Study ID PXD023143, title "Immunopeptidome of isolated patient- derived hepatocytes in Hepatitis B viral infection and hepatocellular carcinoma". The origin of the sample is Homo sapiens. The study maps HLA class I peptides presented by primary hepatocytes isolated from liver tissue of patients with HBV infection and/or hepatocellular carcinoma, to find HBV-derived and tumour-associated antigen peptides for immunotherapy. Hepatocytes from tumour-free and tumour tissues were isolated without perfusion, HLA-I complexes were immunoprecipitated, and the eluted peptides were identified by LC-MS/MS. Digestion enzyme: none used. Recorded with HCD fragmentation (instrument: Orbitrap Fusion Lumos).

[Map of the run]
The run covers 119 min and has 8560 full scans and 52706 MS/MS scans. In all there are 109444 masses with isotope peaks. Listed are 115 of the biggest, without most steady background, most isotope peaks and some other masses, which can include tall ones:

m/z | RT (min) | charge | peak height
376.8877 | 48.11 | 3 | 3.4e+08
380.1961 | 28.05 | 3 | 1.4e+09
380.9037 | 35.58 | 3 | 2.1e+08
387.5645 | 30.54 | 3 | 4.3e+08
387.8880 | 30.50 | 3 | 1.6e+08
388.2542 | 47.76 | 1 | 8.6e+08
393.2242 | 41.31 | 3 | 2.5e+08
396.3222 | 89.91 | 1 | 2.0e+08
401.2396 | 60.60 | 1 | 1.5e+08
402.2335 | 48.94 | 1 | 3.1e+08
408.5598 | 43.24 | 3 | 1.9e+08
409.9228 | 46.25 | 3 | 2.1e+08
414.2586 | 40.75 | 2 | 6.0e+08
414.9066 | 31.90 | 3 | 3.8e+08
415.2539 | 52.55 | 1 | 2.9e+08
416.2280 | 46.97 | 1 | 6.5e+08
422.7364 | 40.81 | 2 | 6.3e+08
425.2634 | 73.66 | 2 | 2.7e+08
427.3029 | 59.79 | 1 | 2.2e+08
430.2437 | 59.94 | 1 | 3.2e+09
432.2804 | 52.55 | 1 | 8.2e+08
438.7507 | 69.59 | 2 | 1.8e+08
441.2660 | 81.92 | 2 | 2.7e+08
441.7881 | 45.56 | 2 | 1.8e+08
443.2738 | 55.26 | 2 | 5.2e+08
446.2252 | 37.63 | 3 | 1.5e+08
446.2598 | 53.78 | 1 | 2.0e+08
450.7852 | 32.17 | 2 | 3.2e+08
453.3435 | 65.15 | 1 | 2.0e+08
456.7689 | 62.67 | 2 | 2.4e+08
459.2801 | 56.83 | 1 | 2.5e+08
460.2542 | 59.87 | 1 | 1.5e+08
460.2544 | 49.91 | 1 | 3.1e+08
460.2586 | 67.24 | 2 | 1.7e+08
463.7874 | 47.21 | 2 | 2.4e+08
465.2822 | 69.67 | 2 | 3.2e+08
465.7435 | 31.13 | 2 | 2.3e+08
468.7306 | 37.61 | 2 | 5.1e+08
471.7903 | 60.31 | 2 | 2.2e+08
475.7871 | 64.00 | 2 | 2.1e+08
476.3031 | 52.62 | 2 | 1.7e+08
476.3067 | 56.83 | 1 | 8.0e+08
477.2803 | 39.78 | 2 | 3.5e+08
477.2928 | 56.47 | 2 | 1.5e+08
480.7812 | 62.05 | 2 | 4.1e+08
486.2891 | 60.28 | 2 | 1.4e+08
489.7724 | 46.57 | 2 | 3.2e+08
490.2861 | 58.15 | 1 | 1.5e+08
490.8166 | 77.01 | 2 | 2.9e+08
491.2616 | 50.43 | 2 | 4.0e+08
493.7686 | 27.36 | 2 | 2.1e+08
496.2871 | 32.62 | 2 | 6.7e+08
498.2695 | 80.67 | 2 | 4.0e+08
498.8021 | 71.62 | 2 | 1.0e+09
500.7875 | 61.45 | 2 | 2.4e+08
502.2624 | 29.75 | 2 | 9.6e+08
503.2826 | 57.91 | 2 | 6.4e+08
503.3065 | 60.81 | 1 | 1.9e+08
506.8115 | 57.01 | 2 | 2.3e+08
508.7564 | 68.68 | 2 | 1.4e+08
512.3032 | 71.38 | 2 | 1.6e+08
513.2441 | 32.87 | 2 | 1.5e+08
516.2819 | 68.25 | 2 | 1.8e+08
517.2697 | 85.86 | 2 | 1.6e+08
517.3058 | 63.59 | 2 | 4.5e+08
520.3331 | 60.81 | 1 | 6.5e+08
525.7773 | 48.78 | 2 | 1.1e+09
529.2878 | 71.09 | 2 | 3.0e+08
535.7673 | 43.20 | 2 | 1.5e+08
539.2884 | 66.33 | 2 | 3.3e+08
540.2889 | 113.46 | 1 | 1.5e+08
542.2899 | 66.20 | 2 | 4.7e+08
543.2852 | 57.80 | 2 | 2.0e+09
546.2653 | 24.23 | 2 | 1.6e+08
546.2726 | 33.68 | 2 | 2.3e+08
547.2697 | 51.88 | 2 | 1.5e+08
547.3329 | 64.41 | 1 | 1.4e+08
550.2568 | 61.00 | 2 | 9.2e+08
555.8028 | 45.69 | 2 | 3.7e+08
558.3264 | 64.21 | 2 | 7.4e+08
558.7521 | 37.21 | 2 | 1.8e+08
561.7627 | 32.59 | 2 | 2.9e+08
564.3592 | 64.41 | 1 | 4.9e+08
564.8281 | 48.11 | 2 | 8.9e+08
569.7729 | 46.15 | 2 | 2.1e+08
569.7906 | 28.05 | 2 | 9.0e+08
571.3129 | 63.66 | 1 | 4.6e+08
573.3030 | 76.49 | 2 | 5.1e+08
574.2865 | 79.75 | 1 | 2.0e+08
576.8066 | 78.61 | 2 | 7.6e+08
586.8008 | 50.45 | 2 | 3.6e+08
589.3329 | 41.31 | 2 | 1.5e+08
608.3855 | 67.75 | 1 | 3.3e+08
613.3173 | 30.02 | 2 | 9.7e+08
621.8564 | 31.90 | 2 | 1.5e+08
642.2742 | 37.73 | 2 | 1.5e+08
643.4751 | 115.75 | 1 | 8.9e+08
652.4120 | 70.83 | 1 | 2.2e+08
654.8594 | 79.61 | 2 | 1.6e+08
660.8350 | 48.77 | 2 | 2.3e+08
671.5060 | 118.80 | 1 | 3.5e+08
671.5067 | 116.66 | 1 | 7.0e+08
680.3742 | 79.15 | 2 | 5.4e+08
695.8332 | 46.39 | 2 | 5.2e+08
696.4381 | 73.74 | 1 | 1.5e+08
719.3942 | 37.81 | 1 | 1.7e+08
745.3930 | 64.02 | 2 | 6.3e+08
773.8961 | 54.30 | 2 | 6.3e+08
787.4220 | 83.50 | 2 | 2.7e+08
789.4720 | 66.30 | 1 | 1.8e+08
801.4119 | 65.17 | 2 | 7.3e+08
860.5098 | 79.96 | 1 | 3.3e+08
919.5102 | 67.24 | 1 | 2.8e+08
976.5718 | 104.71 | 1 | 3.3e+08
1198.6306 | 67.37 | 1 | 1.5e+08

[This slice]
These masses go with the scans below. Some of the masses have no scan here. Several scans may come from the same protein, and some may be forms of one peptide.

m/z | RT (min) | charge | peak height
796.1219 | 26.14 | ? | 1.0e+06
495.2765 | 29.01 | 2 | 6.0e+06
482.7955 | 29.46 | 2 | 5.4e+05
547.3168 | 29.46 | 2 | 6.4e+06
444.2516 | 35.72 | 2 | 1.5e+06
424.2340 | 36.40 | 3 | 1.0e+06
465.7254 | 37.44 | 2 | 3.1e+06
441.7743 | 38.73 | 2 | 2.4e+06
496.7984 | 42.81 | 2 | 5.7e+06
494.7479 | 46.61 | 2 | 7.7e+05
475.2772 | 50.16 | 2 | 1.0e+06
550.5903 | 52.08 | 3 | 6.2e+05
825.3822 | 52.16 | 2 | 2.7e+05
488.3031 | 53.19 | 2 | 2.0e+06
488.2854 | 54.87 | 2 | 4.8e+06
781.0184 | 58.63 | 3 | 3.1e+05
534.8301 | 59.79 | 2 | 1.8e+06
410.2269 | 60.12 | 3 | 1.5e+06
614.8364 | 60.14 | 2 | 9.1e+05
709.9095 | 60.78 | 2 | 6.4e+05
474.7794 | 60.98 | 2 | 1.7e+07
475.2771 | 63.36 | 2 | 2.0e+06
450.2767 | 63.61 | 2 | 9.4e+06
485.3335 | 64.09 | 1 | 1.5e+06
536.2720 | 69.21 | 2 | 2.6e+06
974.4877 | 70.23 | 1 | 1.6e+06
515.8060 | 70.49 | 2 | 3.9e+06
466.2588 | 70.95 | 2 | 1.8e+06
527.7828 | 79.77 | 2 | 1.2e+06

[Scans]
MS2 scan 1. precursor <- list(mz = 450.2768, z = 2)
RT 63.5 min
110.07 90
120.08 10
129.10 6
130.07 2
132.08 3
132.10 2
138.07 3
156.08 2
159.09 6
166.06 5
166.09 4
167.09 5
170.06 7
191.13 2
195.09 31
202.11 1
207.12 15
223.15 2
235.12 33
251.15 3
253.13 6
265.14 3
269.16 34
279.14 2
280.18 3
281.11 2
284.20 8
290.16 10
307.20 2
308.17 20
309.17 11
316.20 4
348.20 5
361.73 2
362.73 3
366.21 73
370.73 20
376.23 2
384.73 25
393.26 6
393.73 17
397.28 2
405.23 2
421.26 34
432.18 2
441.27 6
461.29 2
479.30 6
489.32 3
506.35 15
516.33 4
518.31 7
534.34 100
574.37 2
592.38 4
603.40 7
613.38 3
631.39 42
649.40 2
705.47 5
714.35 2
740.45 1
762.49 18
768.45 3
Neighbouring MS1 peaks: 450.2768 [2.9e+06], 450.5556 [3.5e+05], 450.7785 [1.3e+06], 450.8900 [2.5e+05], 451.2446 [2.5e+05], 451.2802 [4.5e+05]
Fragment annotation: 132.10 y1 +I; 269.16 y2 +H; 366.21 y3 +P; 479.30 y4 +L; 592.38 y5 +L; 705.47 y6 +L; 762.49 y7 +G; 195.09 b2 +HG; 308.17 b3 +L; 421.26 b4 +L; 534.34 b5 +L; 631.39 b6 +P; 316.20 b6(2+); 768.45 b7 +H; 384.73 b7(2+); 251.15 y2-H2O; 348.20 y3-H2O; 461.29 y4-H2O; 290.16 b3-H2O; 516.33 b5-H2O; 613.38 b6-H2O; 167.09 a2; 280.18 a3; 393.26 a4; 506.35 a5; 603.40 a6; 740.45 a7; 441.27 prec-H2O(2+); 207.12 internal PH-CO; 235.12 internal PH; 284.20 internal GLL; 397.28 internal GLLL; 110.07 Imm-H
Likeliest peptide: HGLLLPHI [0.99]
Source protein: Myotubularin-related protein 12 (MTMR12, Q9C0I1)

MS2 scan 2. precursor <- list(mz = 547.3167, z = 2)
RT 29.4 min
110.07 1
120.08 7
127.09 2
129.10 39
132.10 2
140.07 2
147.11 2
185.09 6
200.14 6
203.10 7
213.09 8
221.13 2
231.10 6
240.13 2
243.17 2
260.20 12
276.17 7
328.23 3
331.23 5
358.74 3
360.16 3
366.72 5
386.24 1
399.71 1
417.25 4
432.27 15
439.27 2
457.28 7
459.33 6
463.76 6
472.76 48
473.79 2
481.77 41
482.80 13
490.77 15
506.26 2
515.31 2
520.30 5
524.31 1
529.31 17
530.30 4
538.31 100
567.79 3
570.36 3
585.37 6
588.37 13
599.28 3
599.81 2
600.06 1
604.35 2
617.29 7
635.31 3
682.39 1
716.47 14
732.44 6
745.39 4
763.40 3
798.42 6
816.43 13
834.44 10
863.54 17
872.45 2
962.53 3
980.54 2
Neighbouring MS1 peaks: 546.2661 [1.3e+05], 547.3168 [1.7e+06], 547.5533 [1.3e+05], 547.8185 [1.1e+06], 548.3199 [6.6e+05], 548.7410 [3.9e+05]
Fragment annotation: 132.10 y1 +L; 260.20 y2 +K; 331.23 y3 +A; 459.33 y4 +K; 588.37 y5 +E; 716.47 y6 +K; 358.74 y6(2+); 863.54 y7 +F; 432.27 y7(2+); 482.80 y8(2+) +T; 231.10 b2 +ET; 506.26 b4 +FK; 635.31 b5 +E; 763.40 b6 +K; 834.44 b7 +A; 962.53 b8 +K; 481.77 b8(2+); 243.17 y2-NH3; 570.36 y5-H2O; 473.79 y8-H2O(2+); 213.09 b2-H2O; 360.16 b3-H2O; 617.29 b5-H2O; 745.39 b6-H2O; 816.43 b7-H2O; 472.76 b8-H2O(2+); 203.10 a2; 538.31 prec-H2O(2+); 200.14 internal KA; 276.17 internal FK; 328.23 internal KAK; 386.24 internal KEK; 457.28 internal KEKA; 120.08 Imm-F
Likeliest peptide: ETFKEKAKL [0.99]
Source protein: Peroxisomal trans-2-enoyl-CoA reductase (PECR, Q9BY49)

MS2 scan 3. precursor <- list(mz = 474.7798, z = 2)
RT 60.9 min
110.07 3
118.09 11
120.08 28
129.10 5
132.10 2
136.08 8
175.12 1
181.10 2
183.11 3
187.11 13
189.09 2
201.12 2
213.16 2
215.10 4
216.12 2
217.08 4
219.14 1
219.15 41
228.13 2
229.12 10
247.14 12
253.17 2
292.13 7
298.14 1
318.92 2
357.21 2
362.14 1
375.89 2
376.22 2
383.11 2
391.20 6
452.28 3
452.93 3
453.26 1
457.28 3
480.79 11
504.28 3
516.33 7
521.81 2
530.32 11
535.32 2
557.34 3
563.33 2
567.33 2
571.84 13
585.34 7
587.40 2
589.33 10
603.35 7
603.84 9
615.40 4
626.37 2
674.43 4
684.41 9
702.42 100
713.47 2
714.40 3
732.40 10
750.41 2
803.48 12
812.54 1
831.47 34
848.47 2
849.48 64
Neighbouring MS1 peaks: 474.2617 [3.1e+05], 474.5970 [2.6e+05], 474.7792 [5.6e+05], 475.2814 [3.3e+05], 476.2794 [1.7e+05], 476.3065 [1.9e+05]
Fragment annotation: 118.09 y1 +V; 589.33 y5; 702.42 y6 +L; 849.48 y7 +F; 247.14 b2 +VF; 516.33 b4 +LR; 615.40 b5 +V; 831.47 b7 +SE; 229.12 y2-H2O; 219.15 a2; 587.40 a5; 803.48 a7; 187.11 internal VS; 189.09 internal SE-CO; 217.08 internal SE; 120.08 Imm-F
Likeliest peptide: VFLRVSEV [0.99]
Source protein: Transcriptional regulator protein Pur-beta (PURB, Q96QR8)

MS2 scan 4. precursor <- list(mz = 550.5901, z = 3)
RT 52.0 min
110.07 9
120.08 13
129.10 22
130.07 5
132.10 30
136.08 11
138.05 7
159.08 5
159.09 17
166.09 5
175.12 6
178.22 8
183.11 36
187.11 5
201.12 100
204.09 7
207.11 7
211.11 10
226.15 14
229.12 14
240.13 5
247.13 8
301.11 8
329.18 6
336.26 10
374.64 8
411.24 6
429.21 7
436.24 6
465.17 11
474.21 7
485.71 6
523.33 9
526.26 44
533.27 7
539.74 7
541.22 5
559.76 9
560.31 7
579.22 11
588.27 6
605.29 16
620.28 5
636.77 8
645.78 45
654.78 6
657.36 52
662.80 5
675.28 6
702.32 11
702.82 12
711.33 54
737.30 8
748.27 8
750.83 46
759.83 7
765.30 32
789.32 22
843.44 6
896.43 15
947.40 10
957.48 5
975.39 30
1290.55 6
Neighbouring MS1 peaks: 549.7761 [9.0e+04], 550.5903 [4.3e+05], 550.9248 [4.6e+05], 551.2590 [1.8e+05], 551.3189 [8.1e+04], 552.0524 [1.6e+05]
Fragment annotation: 132.10 y1 +L; 247.13 y2 +D; 560.31 y6; 657.36 y7 +P; 329.18 y7(2+); 843.44 y8 +W; 957.48 y9 +N; 605.29 y11(2+) +HD; 662.80 y12(2+) +D; 711.33 y13(2+) +P; 229.12 b2 +EV; 702.32 b13(2+); 759.83 b14(2+) +D; 702.82 y13-NH3(2+); 211.11 b2-H2O; 675.28 b6-H2O; 789.32 b7-H2O; 975.39 b8-H2O; 750.83 b14-H2O(2+); 201.12 a2; 226.15 internal PK; 301.11 internal GAGD; 411.24 internal PKGAG; 465.17 internal PDHD; 526.26 internal PKGAGD; 579.22 internal PDHDN; 765.30 internal PDHDNW; 110.07 Imm-H; 159.09 Imm-W
Likeliest peptide: EVPDHDNWPKGAGDL [0.99]
Source protein: Peroxisomal trans-2-enoyl-CoA reductase (PECR, Q9BY49)

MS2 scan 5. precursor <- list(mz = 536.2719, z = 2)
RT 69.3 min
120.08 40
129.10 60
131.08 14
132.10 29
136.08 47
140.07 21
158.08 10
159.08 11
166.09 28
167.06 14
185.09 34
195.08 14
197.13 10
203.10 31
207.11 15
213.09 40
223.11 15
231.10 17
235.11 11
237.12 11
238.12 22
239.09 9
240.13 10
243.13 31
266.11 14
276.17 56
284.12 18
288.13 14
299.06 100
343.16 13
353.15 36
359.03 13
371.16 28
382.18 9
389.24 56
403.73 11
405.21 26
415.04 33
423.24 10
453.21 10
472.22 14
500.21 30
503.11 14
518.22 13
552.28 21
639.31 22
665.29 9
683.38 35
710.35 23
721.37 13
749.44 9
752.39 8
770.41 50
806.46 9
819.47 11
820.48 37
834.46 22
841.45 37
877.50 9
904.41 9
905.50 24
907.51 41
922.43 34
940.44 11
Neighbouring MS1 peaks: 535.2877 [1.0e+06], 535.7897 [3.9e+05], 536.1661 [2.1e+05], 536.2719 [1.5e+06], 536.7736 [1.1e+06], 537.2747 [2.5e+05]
Fragment annotation: 132.10 y1 +I; 389.24 y3 +KE; 683.38 y5 +FF; 770.41 y6 +S; 841.45 y7 +A; 231.10 b2 +ET; 940.44 b8; 243.13 y2-H2O; 752.39 y6-H2O; 213.09 b2-H2O; 284.12 b3-H2O; 371.16 b4-H2O; 518.22 b5-H2O; 665.29 b6-H2O; 922.43 b8-H2O; 203.10 a2; 382.18 internal SFF; 405.21 internal FKE; 423.24 internal FFK; 453.21 internal ASFF; 552.28 internal FFKE; 120.08 Imm-F
Likeliest peptide: ETASFFKEI [0.99]
Source protein: Protein FAM13A (FAM13A, O94988)

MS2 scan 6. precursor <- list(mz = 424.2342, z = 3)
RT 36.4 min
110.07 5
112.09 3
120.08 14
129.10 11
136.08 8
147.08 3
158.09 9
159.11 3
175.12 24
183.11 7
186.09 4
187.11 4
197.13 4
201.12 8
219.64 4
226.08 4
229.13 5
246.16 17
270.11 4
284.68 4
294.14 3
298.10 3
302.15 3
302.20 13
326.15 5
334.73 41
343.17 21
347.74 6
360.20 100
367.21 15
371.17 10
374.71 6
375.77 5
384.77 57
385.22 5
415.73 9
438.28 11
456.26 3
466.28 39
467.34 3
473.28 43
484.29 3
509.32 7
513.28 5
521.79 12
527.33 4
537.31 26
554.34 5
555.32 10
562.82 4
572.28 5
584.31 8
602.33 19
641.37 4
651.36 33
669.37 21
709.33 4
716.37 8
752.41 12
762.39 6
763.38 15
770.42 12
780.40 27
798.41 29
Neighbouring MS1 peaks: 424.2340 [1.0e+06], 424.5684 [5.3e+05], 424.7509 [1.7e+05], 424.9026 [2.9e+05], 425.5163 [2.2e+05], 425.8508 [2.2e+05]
Fragment annotation: 175.12 y1 +R; 246.16 y2 +A; 360.20 y3 +N; 473.28 y4 +L; 602.33 y5 +E; 716.37 y6 +N; 521.79 y9(2+) +RVA; 385.22 b3 +EVR; 484.29 b4 +V; 555.32 b5 +A; 669.37 b6 +N; 798.41 b7 +E; 158.09 y1-NH3; 229.13 y2-NH3; 343.17 y3-NH3; 584.31 y5-H2O; 562.82 y10-NH3(2+); 367.21 b3-H2O; 466.28 b4-H2O; 537.31 b5-H2O; 651.36 b6-H2O; 780.40 b7-H2O; 201.12 a2; 527.33 a5; 641.37 a6; 770.42 a7; 186.09 internal AN; 112.09 Imm-R-NH3
Likeliest peptide: EVRVANELNAR [0.99]
Source protein: Solute carrier family 66 member 2 (SLC66A2, Q8N2U9)

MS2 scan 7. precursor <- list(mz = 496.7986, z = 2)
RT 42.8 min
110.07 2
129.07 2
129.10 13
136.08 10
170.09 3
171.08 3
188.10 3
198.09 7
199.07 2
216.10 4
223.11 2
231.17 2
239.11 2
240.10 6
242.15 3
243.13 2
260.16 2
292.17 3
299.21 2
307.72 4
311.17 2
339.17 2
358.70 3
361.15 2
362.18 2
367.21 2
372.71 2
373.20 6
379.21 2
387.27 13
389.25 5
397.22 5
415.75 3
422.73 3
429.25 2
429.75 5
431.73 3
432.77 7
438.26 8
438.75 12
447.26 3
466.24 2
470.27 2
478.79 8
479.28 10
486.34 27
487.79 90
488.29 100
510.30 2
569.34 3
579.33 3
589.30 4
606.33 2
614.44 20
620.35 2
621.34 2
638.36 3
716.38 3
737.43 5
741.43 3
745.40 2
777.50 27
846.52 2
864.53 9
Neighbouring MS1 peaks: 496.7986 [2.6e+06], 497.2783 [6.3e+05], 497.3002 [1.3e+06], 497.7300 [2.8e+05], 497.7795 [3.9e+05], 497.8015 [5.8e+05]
Fragment annotation: 231.17 y2 +LV; 387.27 y3 +R; 486.34 y4 +V; 614.44 y5 +K; 307.72 y5(2+); 777.50 y6 +Y; 389.25 y6(2+); 864.53 y7 +S; 432.77 y7(2+); 216.10 b2 +QS; 438.26 b7(2+); 299.21 y5-NH3(2+); 846.52 y7-H2O; 198.09 b2-H2O; 199.07 b2-NH3; 361.15 b3-H2O; 589.30 b5-NH3; 745.40 b6-NH3; 372.71 b6-H2O(2+); 373.20 b6-NH3(2+); 429.25 b7-H2O(2+); 429.75 b7-NH3(2+); 188.10 a2; 487.79 prec-H2O(2+); 488.29 prec-NH3(2+); 292.17 internal YK; 136.08 Imm-Y
Likeliest peptide: QSYKVRLV [0.99]
Source protein: Probable ATP-dependent RNA helicase DDX60 (DDX60, Q8IY21)
Looks chimeric with: QQVQIHQI, charge 2, m/z 497.28; its peaks: 260.16 y2; 397.22 y3; 510.30 y4; 638.36 y5; 737.43 y6

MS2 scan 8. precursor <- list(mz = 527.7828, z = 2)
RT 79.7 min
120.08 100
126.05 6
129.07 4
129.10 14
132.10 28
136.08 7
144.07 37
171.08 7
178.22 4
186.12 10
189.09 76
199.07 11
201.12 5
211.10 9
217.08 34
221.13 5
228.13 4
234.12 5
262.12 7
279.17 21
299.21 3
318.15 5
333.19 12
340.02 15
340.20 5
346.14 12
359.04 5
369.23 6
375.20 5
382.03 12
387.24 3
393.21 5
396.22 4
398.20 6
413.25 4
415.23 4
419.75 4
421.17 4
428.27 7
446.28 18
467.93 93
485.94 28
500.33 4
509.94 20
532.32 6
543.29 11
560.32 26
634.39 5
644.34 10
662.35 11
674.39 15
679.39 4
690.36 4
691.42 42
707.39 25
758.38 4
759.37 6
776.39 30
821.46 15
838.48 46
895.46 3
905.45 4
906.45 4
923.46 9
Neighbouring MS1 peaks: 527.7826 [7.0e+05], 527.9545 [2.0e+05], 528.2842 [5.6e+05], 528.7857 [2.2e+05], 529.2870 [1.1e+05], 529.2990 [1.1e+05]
Fragment annotation: 132.10 y1 +L; 279.17 y2 +F; 393.21 y3 +N; 634.39 y5 +KI; 691.42 y6 +G; 838.48 y7 +F; 419.75 y7(2+); 217.08 b2 +DT; 421.17 b4 +FG; 662.35 b6 +KI; 776.39 b7 +N; 923.46 b8 +F; 375.20 y3-H2O; 674.39 y6-NH3; 821.46 y7-NH3; 199.07 b2-H2O; 346.14 b3-H2O; 644.34 b6-H2O; 758.38 b7-H2O; 759.37 b7-NH3; 905.45 b8-H2O; 189.09 a2; 895.46 a8; 186.12 internal GK; 228.13 internal IN; 234.12 internal NF-CO; 262.12 internal NF; 299.21 internal GKI; 333.19 internal FGK; 413.25 internal GKIN; 446.28 internal FGKI; 120.08 Imm-F; 906.45 b8-H2O 13C
Likeliest peptide: DTFGKINFL [0.99]
Source protein: Peroxisomal trans-2-enoyl-CoA reductase (PECR, Q9BY49)

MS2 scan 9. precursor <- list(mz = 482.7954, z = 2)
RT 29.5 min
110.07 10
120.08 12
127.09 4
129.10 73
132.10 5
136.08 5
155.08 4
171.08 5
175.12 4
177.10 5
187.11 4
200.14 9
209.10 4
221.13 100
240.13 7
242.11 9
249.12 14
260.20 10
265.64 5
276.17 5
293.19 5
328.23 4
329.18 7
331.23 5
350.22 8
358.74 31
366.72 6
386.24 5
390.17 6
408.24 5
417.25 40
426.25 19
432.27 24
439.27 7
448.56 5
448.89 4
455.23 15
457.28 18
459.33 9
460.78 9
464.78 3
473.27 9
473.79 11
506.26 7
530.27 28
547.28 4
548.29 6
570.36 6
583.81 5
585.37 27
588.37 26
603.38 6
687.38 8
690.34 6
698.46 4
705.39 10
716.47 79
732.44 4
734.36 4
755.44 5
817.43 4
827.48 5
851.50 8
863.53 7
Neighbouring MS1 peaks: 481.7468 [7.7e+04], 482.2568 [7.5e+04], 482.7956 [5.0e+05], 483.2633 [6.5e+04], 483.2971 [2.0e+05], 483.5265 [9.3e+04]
Relative to scan 2, this peptide measures about 129.04 Da lighter. Shared peaks include that scan's y2, y3, y4, y5, y6, y6(2+), y7 and y7(2+). Shifted by that mass, divided by the ion's charge: that scan's b5 to 506.26 (b4 here), b7 to 705.39 (b6 here), b8(2+) to 417.25 (b7(2+) here).
Fragment annotation: 132.10 y1 +L; 260.20 y2 +K; 331.23 y3 +A; 459.33 y4 +K; 588.37 y5 +E; 716.47 y6 +K; 358.74 y6(2+); 863.53 y7 +F; 432.27 y7(2+); 249.12 b2 +TF; 506.26 b4 +KE; 705.39 b6 +KA; 417.25 b7(2+) +K; 570.36 y5-H2O; 698.46 y6-H2O; 350.22 y6-NH3(2+); 687.38 b6-H2O; 408.24 b7-H2O(2+); 221.13 a2; 473.79 prec-H2O(2+); 200.14 internal KA; 276.17 internal FK; 328.23 internal KAK; 329.18 internal EKA; 386.24 internal KEK; 457.28 internal KEKA; 120.08 Imm-F
Likeliest peptide: TFKEKAKL [0.99]
Source protein: Peroxisomal trans-2-enoyl-CoA reductase (PECR, Q9BY49)

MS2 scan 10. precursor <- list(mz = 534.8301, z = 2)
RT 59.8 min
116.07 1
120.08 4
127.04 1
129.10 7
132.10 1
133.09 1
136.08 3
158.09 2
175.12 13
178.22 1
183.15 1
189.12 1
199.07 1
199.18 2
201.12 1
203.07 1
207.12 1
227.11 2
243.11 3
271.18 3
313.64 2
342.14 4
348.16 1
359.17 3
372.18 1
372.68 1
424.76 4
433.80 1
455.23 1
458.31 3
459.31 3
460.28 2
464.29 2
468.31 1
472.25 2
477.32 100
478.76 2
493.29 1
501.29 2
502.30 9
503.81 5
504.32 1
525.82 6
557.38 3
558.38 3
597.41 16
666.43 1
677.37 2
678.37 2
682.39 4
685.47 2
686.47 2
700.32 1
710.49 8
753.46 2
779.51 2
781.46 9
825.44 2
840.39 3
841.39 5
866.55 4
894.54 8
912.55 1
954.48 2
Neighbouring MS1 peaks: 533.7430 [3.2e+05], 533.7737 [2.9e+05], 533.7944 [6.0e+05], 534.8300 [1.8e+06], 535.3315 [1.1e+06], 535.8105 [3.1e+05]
Fragment annotation: 175.12 y1 +R; 597.41 y5; 710.49 y6 +L; 433.80 y7(2+) +R; 477.32 y8(2+) +S; 203.07 b2 +DS; 359.17 b3 +R; 472.25 b4 +L; 682.39 b6 +PL; 781.46 b7 +V; 894.54 b8 +L; 158.09 y1-NH3; 271.18 y2-NH3; 468.31 y8-H2O(2+); 342.14 b3-NH3; 455.23 b4-NH3; 753.46 a7; 866.55 a8; 525.82 prec-H2O(2+)
Likeliest peptide: DSRLPLVLR [0.99]
Source protein: Actin-histidine N-methyltransferase (SETD3, Q86TU7)

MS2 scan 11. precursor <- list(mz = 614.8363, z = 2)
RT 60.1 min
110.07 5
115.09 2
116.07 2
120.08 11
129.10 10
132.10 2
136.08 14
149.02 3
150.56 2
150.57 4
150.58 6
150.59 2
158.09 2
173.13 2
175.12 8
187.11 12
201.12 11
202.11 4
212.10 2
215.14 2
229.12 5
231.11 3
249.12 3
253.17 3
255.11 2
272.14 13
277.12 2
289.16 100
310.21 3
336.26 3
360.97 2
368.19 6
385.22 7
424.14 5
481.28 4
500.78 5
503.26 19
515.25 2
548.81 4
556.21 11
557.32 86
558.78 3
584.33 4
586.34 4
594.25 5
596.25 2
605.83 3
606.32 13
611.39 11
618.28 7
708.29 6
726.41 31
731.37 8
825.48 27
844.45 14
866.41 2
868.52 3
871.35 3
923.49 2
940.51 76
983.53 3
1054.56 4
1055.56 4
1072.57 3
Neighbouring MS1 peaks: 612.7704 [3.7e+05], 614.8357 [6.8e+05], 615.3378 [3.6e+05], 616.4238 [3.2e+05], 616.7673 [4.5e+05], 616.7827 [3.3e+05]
Fragment annotation: 175.12 y1 +R; 289.16 y2 +N; 503.26 y4 +VD; 618.28 y5 +D; 731.37 y6 +L; 844.45 y7 +L; 500.78 y8(2+) +R; 557.32 y9(2+) +L; 229.12 b2 +DL; 385.22 b3 +R; 611.39 b5 +LL; 726.41 b6 +D; 825.48 b7 +V; 940.51 b8 +D; 1054.56 b9 +N; 158.09 y1-NH3; 272.14 y2-NH3; 983.53 y8-NH3; 548.81 y9-NH3(2+); 368.19 b3-NH3; 481.28 b4-NH3; 923.49 b8-NH3; 201.12 a2; 605.83 prec-H2O(2+); 606.32 prec-NH3(2+); 1055.56 b9 13C
Likeliest peptide: DLRLLDVDNR [0.99]
Source protein: Cytochrome c oxidase subunit 2 (MT-CO2, P00403)

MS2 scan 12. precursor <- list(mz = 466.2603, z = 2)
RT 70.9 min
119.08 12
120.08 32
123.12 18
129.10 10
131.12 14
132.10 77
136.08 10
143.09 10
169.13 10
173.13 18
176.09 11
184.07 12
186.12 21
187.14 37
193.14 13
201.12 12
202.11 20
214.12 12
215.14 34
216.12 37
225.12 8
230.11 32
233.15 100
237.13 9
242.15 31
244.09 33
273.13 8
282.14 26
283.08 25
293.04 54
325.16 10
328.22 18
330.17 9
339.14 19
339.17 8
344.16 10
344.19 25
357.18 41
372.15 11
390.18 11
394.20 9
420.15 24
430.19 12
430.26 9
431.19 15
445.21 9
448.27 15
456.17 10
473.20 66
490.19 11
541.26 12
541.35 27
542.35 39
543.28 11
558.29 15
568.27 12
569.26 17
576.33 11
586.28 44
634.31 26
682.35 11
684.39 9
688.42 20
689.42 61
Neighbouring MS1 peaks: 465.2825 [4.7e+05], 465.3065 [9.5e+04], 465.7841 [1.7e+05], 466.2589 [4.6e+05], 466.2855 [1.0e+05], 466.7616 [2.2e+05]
Fragment annotation: none made
Likeliest peptide: none found

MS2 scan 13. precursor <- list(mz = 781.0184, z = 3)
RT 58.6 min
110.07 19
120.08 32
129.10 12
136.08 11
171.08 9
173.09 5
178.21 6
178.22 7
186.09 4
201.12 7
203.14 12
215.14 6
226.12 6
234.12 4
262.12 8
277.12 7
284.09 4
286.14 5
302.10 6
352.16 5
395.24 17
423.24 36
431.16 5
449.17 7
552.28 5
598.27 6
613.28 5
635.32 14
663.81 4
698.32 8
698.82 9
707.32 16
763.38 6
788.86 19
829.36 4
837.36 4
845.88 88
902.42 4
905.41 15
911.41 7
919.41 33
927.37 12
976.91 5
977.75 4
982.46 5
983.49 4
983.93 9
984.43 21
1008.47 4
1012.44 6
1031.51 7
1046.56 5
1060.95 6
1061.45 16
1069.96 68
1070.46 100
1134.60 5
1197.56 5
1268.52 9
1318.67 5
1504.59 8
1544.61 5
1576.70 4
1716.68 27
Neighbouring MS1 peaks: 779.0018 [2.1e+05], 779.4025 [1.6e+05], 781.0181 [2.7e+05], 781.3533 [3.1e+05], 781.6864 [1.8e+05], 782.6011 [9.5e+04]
Fragment annotation: 203.14 y2 +IA; 423.24 b4; 635.32 b6 +PD; 1197.56 b10; 663.81 b11(2+) +E; 707.32 b12(2+) +S; 1576.70 b13 +Y; 788.86 b13(2+); 845.88 b14(2+) +N; 919.41 b15(2+) +F; 983.93 b16(2+) +E; 1012.44 b17(2+) +G; 1069.96 b18(2+) +D; 698.32 b12-H2O(2+); 837.36 b14-NH3(2+); 1060.95 b18-H2O(2+); 1061.45 b18-NH3(2+); 395.24 a4; 234.12 internal NF-CO; 262.12 internal NF; 277.12 internal FE; 284.09 internal EGD-H2O; 286.14 internal GDI; 302.10 internal EGD; 449.17 internal FEGD; 110.07 Imm-H; 120.08 Imm-F; 136.08 Imm-Y; 698.82 b12-H2O(2+) 13C; 984.43 b16(2+) 13C; 1070.46 b18(2+) 13C
Likeliest peptide: VSVHPDYRQDESYNFEGDIA [0.99]
Source protein: Complement C1r subcomponent (C1R, P00736)

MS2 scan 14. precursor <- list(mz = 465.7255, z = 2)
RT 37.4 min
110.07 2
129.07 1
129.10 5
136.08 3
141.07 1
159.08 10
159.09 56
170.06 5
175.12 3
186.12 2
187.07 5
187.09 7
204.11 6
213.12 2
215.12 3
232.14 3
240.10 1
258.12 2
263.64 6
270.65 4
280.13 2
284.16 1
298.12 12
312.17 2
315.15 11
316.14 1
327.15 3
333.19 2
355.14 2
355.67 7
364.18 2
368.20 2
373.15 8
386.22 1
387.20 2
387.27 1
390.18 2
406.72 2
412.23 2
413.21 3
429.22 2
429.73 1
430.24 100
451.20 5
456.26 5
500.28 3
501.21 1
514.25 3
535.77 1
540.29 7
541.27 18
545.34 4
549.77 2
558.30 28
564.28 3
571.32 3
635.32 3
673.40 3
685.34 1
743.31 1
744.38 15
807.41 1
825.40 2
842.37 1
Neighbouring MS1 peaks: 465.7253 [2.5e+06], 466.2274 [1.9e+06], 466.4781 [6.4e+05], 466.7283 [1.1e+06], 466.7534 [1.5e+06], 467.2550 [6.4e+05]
Fragment annotation: 175.12 y1 +R; 232.14 y2 +G; 333.19 y3 +T; 430.24 y4 +P; 558.30 y5 +Q; 744.38 y6 +W; 187.07 b2 +DA; 373.15 b3 +W; 501.21 b4 +Q; 215.12 y2-NH3; 412.23 y4-H2O; 413.21 y4-NH3; 540.29 y5-H2O; 541.27 y5-NH3; 270.65 y5-H2O(2+); 364.18 y6-NH3(2+); 355.14 b3-H2O; 159.08 a2; 258.12 internal AW; 315.15 internal WQ; 159.09 Imm-W
Likeliest peptide: DAWQPTGR [0.99]
Source protein: Zinc finger and BTB domain-containing protein 46 (ZBTB46, Q86UZ6)

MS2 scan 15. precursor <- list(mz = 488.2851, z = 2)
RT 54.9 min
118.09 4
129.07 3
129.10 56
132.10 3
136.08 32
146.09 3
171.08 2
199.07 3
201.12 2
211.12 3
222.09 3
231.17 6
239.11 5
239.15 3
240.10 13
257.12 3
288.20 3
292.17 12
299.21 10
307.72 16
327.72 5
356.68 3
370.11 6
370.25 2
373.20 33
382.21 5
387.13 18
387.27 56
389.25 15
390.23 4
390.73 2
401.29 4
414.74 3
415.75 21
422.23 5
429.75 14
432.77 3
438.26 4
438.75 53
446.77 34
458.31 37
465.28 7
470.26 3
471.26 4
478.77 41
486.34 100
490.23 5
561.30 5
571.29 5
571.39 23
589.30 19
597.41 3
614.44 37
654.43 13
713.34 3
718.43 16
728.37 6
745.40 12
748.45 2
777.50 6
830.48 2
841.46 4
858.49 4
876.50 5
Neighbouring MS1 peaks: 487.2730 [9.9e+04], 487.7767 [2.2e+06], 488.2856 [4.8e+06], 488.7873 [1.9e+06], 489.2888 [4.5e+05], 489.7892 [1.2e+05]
Against scan 7, this peptide measures about 17.03 Da lighter. Recurring here: scan 7's y2, y3, y4, y5, y5(2+), y6, y6(2+) and y7(2+). Moved by the same mass, divided by the ion's charge: scan 7's b2 to 199.07, b7(2+) to 429.75.
Fragment annotation: 118.09 y1 +V; 231.17 y2 +L; 387.27 y3 +R; 486.34 y4 +V; 614.44 y5 +K; 307.72 y5(2+); 777.50 y6 +Y; 389.25 y6(2+); 432.77 y7(2+) +S; 199.07 b2 +[Gln->pyro-Glu]-QS; 490.23 b4 +YK; 589.30 b5 +V; 745.40 b6 +R; 373.20 b6(2+); 858.49 b7 +L; 429.75 b7(2+); 370.25 y3-NH3; 597.41 y5-NH3; 299.21 y5-NH3(2+); 571.29 b5-H2O; 728.37 b6-NH3; 841.46 b7-NH3; 171.08 a2; 561.30 a5; 292.17 internal YK; 136.08 Imm-Y
Likeliest peptide: [Gln->pyro-Glu]-QSYKVRLV [0.99]
Source protein: Probable ATP-dependent RNA helicase DDX60 (DDX60, Q8IY21)
Looks chimeric with: QQM[Oxidation]LGRLI, charge 2, m/z 487.78; its peaks: 132.10 y1; 257.12 b2; 401.29 y3; 458.31 y4; 571.39 y5; 718.43 y6

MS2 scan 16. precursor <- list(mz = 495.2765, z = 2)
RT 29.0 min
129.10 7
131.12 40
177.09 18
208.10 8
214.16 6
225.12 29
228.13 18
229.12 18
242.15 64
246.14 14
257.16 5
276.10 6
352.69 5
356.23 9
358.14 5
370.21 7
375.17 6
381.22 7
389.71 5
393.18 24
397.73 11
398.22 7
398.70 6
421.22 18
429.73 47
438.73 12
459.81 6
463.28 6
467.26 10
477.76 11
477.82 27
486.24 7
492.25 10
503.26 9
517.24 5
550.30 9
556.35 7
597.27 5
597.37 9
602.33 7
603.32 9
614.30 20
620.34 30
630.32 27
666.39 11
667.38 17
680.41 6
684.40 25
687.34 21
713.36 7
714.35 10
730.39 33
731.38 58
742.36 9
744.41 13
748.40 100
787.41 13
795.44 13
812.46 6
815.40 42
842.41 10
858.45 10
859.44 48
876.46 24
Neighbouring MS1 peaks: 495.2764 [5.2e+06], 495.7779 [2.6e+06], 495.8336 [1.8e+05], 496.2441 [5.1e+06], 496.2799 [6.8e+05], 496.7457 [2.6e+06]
Fragment annotation: 246.14 y2 +QV; 393.18 y3 +M[Oxidation]; 492.25 y4 +V; 620.34 y5 +K; 748.40 y6 +Q; 876.46 y7 +Q; 438.73 y7(2+); 242.15 b2 +IQ; 370.21 b3 +Q; 597.37 b5 +KV; 744.41 b6 +M[Oxidation]; 228.13 y2-H2O; 229.12 y2-NH3; 375.17 y3-H2O; 556.35 y5-CH4SO; 603.32 y5-NH3; 684.40 y6-CH4SO; 731.38 y6-NH3; 812.46 y7-CH4SO; 859.44 y7-NH3; 225.12 b2-NH3; 680.41 b6-CH4SO; 214.16 a2; 463.28 prec-CH4SO(2+); 257.16 internal QK; 276.10 internal M[Oxidation]Q; 356.23 internal QKV; 503.26 internal QKVM[Oxidation]
Likeliest peptide: IQQKVM[Oxidation]QV [0.99]
Source protein: SEC14 domain and spectrin repeat-containing protein 1 (SESTD1, Q86VW0)

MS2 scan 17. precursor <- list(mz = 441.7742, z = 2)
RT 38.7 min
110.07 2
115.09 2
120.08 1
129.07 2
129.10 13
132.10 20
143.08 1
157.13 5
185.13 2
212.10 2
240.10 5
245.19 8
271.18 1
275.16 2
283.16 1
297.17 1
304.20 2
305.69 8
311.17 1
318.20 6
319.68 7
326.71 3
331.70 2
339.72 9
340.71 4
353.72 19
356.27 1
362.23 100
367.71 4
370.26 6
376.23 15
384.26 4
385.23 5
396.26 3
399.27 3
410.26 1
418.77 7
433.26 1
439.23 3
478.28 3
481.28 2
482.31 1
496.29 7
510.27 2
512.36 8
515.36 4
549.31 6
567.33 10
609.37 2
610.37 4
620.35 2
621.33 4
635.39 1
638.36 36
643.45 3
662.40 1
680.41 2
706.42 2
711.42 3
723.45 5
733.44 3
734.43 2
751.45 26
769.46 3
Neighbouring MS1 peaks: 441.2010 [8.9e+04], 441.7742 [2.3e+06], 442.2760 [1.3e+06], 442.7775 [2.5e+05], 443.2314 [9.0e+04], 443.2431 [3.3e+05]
Fragment annotation: 132.10 y1 +I; 245.19 y2 +I; 515.36 y5 +KAA; 643.45 y6 +K; 240.10 b2 +[Gln->pyro-Glu]-QQ; 496.29 b4 +KK; 567.33 b5 +A; 638.36 b6 +A; 319.68 b6(2+); 751.45 b7 +I; 376.23 b7(2+); 478.28 b4-H2O; 549.31 b5-H2O; 275.16 b5-H2O(2+); 620.35 b6-H2O; 621.33 b6-NH3; 311.17 b6-NH3(2+); 733.44 b7-H2O; 734.43 b7-NH3; 367.71 b7-NH3(2+); 212.10 a2; 610.37 a6; 723.45 a7; 433.26 prec-NH3(2+); 115.09 internal AA-CO; 143.08 internal AA; 157.13 internal AI-CO; 185.13 internal AI; 271.18 internal KAA; 384.26 internal KAAI; 399.27 internal KKAA
Likeliest peptide: [Gln->pyro-Glu]-QQKKAAII [0.99]
Source protein: Prohibitin 1 (PHB1, P35232)

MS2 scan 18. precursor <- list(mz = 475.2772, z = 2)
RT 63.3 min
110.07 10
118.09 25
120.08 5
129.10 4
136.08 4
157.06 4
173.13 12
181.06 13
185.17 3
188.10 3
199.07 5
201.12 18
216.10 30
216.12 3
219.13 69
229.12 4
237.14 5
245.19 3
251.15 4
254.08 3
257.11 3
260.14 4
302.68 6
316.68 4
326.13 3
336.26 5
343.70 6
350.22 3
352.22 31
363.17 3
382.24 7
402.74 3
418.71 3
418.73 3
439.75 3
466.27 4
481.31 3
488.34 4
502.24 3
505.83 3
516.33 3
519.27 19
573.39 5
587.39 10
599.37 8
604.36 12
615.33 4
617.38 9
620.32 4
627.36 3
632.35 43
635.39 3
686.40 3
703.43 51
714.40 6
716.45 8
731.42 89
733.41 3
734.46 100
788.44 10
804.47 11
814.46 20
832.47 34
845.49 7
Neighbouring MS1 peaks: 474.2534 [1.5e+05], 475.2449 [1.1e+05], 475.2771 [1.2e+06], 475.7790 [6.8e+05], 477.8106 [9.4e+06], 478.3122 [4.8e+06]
Fragment annotation: 118.09 y1 +V; 219.13 y2 +T; 587.39 y5 +RLV; 734.46 y6 +F; 216.10 b2 +SQ; 363.17 b3 +F; 519.27 b4 +R; 260.14 b4(2+); 632.35 b5 +L; 316.68 b5(2+); 731.42 b6 +V; 832.47 b7 +T; 201.12 y2-H2O; 716.45 y6-H2O; 845.49 y7-NH3; 199.07 b2-NH3; 502.24 b4-NH3; 615.33 b5-NH3; 714.40 b6-NH3; 814.46 b7-H2O; 188.10 a2; 604.36 a5; 703.43 a6; 804.47 a7; 466.27 prec-H2O(2+); 516.33 internal FRLV; 120.08 Imm-F
Likeliest peptide: SQFRLVTV [0.99]
Source protein: Diacylglycerol kinase theta (DGKQ, P52824)

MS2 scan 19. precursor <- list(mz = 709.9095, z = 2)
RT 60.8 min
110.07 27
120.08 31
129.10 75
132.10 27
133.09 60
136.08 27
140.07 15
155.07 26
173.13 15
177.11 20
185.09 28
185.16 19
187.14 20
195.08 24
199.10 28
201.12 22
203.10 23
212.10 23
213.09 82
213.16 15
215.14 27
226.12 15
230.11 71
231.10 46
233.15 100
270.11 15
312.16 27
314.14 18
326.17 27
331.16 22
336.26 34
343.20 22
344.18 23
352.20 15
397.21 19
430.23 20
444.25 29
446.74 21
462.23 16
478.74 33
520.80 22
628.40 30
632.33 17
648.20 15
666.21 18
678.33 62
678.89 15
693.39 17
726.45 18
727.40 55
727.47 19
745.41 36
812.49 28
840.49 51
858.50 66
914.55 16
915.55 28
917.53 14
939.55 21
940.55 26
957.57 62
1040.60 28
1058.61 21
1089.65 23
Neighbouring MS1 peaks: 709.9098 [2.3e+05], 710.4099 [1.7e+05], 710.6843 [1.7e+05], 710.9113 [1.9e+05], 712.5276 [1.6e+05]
Fragment annotation: 132.10 y1 +I; 233.15 y2 +T; 1089.65 y10; 231.10 b2 +ET; 632.33 b6; 745.41 b7 +I; 858.50 b8 +I; 957.57 b9 +V; 1058.61 b10 +T; 215.14 y2-H2O; 343.20 y3-H2O; 344.18 y3-NH3; 444.25 y4-H2O; 213.09 b2-H2O; 312.16 b3-H2O; 727.40 b7-H2O; 840.49 b8-H2O; 939.55 b9-H2O; 1040.60 b10-H2O; 520.80 b10-H2O(2+); 203.10 a2; 173.13 internal TV-CO; 185.16 internal IV-CO; 201.12 internal TV; 212.10 internal TQ-H2O; 213.16 internal IV; 230.11 internal TQ; 331.16 internal TQT; 430.23 internal VTQT
Likeliest peptide: ETVSSKIIVTQTI [0.99]
Source protein: Probable ATP-dependent RNA helicase DDX60 (DDX60, Q8IY21)

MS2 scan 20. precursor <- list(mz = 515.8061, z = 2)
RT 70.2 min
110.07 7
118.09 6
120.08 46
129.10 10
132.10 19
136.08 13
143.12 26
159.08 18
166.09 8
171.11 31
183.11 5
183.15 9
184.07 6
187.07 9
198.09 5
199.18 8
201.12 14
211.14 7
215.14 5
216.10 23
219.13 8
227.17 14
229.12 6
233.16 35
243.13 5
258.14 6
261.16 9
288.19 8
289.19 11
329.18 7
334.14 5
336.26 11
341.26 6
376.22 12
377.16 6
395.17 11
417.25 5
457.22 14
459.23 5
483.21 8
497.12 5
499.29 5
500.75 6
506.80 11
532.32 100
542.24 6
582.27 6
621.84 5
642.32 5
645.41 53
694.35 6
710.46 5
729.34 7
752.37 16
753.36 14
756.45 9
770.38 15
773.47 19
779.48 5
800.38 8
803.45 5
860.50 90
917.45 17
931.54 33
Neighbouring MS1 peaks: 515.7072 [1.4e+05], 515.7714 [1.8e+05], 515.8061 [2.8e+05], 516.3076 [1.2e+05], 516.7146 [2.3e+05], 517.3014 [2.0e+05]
Fragment annotation: 166.09 y1 +F; 532.32 y4 +PRI; 645.41 y5 +L; 773.47 y6 +Q; 860.50 y7 +S; 931.54 y8 +A; 171.11 b2 +VA; 258.14 b3 +S; 499.29 b5 +QL; 261.16 y2-H2O; 756.45 y6-NH3; 143.12 a2; 506.80 prec-H2O(2+); 159.08 internal AS; 183.15 internal LP-CO; 198.09 internal SQ-H2O; 211.14 internal LP; 216.10 internal SQ; 329.18 internal SQL; 120.08 Imm-F
Likeliest peptide: VASQLPRIF [0.99]
Source protein: Prohibitin 1 (PHB1, P35232)

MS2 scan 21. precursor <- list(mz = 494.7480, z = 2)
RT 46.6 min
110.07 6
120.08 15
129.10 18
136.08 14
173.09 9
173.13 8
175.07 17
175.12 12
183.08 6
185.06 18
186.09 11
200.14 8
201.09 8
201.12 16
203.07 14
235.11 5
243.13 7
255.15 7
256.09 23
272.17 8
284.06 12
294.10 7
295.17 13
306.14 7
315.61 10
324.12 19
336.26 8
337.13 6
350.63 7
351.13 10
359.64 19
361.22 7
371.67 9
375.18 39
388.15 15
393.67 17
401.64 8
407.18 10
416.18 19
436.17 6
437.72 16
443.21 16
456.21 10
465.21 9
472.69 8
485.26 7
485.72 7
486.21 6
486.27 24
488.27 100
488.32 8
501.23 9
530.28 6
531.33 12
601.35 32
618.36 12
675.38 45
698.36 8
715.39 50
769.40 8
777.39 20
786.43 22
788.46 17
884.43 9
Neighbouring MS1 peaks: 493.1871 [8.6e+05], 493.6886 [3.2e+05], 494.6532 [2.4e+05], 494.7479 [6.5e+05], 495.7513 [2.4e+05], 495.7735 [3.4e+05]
Fragment annotation: none made
Likeliest peptide: unidentified

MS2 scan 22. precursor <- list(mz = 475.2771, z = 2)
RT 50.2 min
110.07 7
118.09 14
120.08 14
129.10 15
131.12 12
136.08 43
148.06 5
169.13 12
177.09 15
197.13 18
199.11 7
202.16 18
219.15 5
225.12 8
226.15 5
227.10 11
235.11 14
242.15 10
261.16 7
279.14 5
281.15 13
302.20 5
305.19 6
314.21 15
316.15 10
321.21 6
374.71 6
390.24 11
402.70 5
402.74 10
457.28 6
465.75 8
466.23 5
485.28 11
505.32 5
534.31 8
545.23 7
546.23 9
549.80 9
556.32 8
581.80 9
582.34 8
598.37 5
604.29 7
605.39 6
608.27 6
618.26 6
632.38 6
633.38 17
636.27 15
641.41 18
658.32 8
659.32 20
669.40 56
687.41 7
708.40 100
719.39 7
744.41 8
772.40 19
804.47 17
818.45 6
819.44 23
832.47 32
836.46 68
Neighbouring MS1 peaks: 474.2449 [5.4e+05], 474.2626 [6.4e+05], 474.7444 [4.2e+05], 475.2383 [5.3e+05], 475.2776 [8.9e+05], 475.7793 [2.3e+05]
Fragment annotation: 118.09 y1 +V; 281.15 y2 +Y; 708.40 y6; 836.46 y7 +Q; 242.15 b2 +IQ; 485.28 b4 +SR; 598.37 b5 +L; 669.40 b6 +A; 832.47 b7 +Y; 818.45 y7-H2O; 819.44 y7-NH3; 225.12 b2-NH3; 641.41 a6; 804.47 a7; 235.11 internal AY; 136.08 Imm-Y
Likeliest peptide: IQSRLAYV [0.99]
Source protein: Patatin-like phospholipase domain-containing protein 6 (PNPLA6, Q8IY17)

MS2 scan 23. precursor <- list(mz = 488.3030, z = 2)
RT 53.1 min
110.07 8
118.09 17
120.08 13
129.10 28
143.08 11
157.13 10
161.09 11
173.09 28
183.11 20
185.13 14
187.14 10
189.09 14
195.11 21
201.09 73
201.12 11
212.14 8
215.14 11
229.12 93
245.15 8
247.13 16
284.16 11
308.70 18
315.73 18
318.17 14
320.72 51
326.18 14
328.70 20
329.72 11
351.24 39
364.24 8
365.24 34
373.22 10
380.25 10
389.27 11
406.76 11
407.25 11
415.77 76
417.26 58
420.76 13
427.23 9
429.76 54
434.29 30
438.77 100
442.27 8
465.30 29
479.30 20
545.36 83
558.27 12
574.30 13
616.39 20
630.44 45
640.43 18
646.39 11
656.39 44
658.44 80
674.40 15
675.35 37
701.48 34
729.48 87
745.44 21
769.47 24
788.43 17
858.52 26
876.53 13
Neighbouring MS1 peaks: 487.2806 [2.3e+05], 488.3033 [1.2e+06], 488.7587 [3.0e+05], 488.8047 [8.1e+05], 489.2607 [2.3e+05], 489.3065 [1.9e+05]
Fragment annotation: 118.09 y1 +V; 247.13 y2 +E; 318.17 y3 +A; 417.26 b3 +RFL; 545.36 b4 +K; 658.44 b5 +I; 329.72 b5(2+); 729.48 b6 +A; 365.24 b6(2+); 858.52 b7 +E; 429.76 b7(2+); 229.12 y2-H2O; 640.43 b5-H2O; 320.72 b5-H2O(2+); 420.76 b7-H2O(2+); 389.27 a3; 630.44 a5; 701.48 a6; 479.30 prec-H2O(2+); 157.13 internal IA-CO; 173.09 internal AE-CO; 185.13 internal IA; 201.09 internal AE; 442.27 internal KIAE; 120.08 Imm-F
Likeliest peptide: RFLKIAEV [0.99]
Source protein: Transcriptional regulator protein Pur-beta (PURB, Q96QR8) (or a close relative)

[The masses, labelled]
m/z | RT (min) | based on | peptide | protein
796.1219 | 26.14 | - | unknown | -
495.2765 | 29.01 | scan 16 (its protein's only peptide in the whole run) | IQQKVM[Oxidation]QV | SESTD1 (rests on one peptide)
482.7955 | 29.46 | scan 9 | TFKEKAKL | PECR
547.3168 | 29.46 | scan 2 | ETFKEKAKL | PECR
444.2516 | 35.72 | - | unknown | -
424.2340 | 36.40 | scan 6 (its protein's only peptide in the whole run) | EVRVANELNAR | SLC66A2 (rests on one peptide)
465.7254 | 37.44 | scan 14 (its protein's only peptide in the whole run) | DAWQPTGR | ZBTB46 (rests on one peptide)
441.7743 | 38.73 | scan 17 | [Gln->pyro-Glu]-QQKKAAII | PHB1
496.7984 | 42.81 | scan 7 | QSYKVRLV | DDX60
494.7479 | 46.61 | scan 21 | unknown | -
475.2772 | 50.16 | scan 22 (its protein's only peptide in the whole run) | IQSRLAYV | PNPLA6 (rests on one peptide)
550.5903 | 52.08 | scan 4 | EVPDHDNWPKGAGDL | PECR
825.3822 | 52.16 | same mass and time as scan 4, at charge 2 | EVPDHDNWPKGAGDL | PECR
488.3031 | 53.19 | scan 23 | RFLKIAEV | PURB (or a close relative)
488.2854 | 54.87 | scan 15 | [Gln->pyro-Glu]-QSYKVRLV | DDX60
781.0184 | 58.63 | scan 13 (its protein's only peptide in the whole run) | VSVHPDYRQDESYNFEGDIA | C1R (rests on one peptide)
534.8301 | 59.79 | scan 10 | DSRLPLVLR | SETD3
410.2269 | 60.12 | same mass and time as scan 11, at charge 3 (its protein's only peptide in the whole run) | DLRLLDVDNR | MT-CO2 (rests on one peptide)
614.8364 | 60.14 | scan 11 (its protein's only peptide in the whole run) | DLRLLDVDNR | MT-CO2 (rests on one peptide)
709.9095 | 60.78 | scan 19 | ETVSSKIIVTQTI | DDX60
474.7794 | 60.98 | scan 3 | VFLRVSEV | PURB
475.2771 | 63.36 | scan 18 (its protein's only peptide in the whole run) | SQFRLVTV | DGKQ (rests on one peptide)
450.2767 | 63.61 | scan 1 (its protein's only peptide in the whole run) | HGLLLPHI | MTMR12 (rests on one peptide)
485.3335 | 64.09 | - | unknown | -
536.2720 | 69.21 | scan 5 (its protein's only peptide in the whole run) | ETASFFKEI | FAM13A (rests on one peptide)
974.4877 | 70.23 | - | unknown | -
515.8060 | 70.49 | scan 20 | VASQLPRIF | PHB1
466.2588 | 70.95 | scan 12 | unknown | -
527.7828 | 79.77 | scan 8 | DTFGKINFL | PECR

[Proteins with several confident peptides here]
- Scans 2, 4, 8 and 9: 4 peptides of Peroxisomal trans-2-enoyl-CoA reductase (PECR, Q9BY49). These scans cover residues 96-104, 273-287 and 295-303 of its 303 residues.
- Scans 3 and 23: 2 peptides of Transcriptional regulator protein Pur-beta (PURB, Q96QR8). These scans cover residues 57-64 and 243-250 of its 312 residues. 1 of the peptides could also come from a close relative.
- Scans 7, 15 and 19: 2 peptides of Probable ATP-dependent RNA helicase DDX60 (DDX60, Q8IY21). These scans cover residues 547-559 and 970-977 of its 1712 residues.
- Scans 17 and 20: 2 peptides of Prohibitin 1 (PHB1, P35232). These scans cover residues 99-107 and 205-212 of its 272 residues.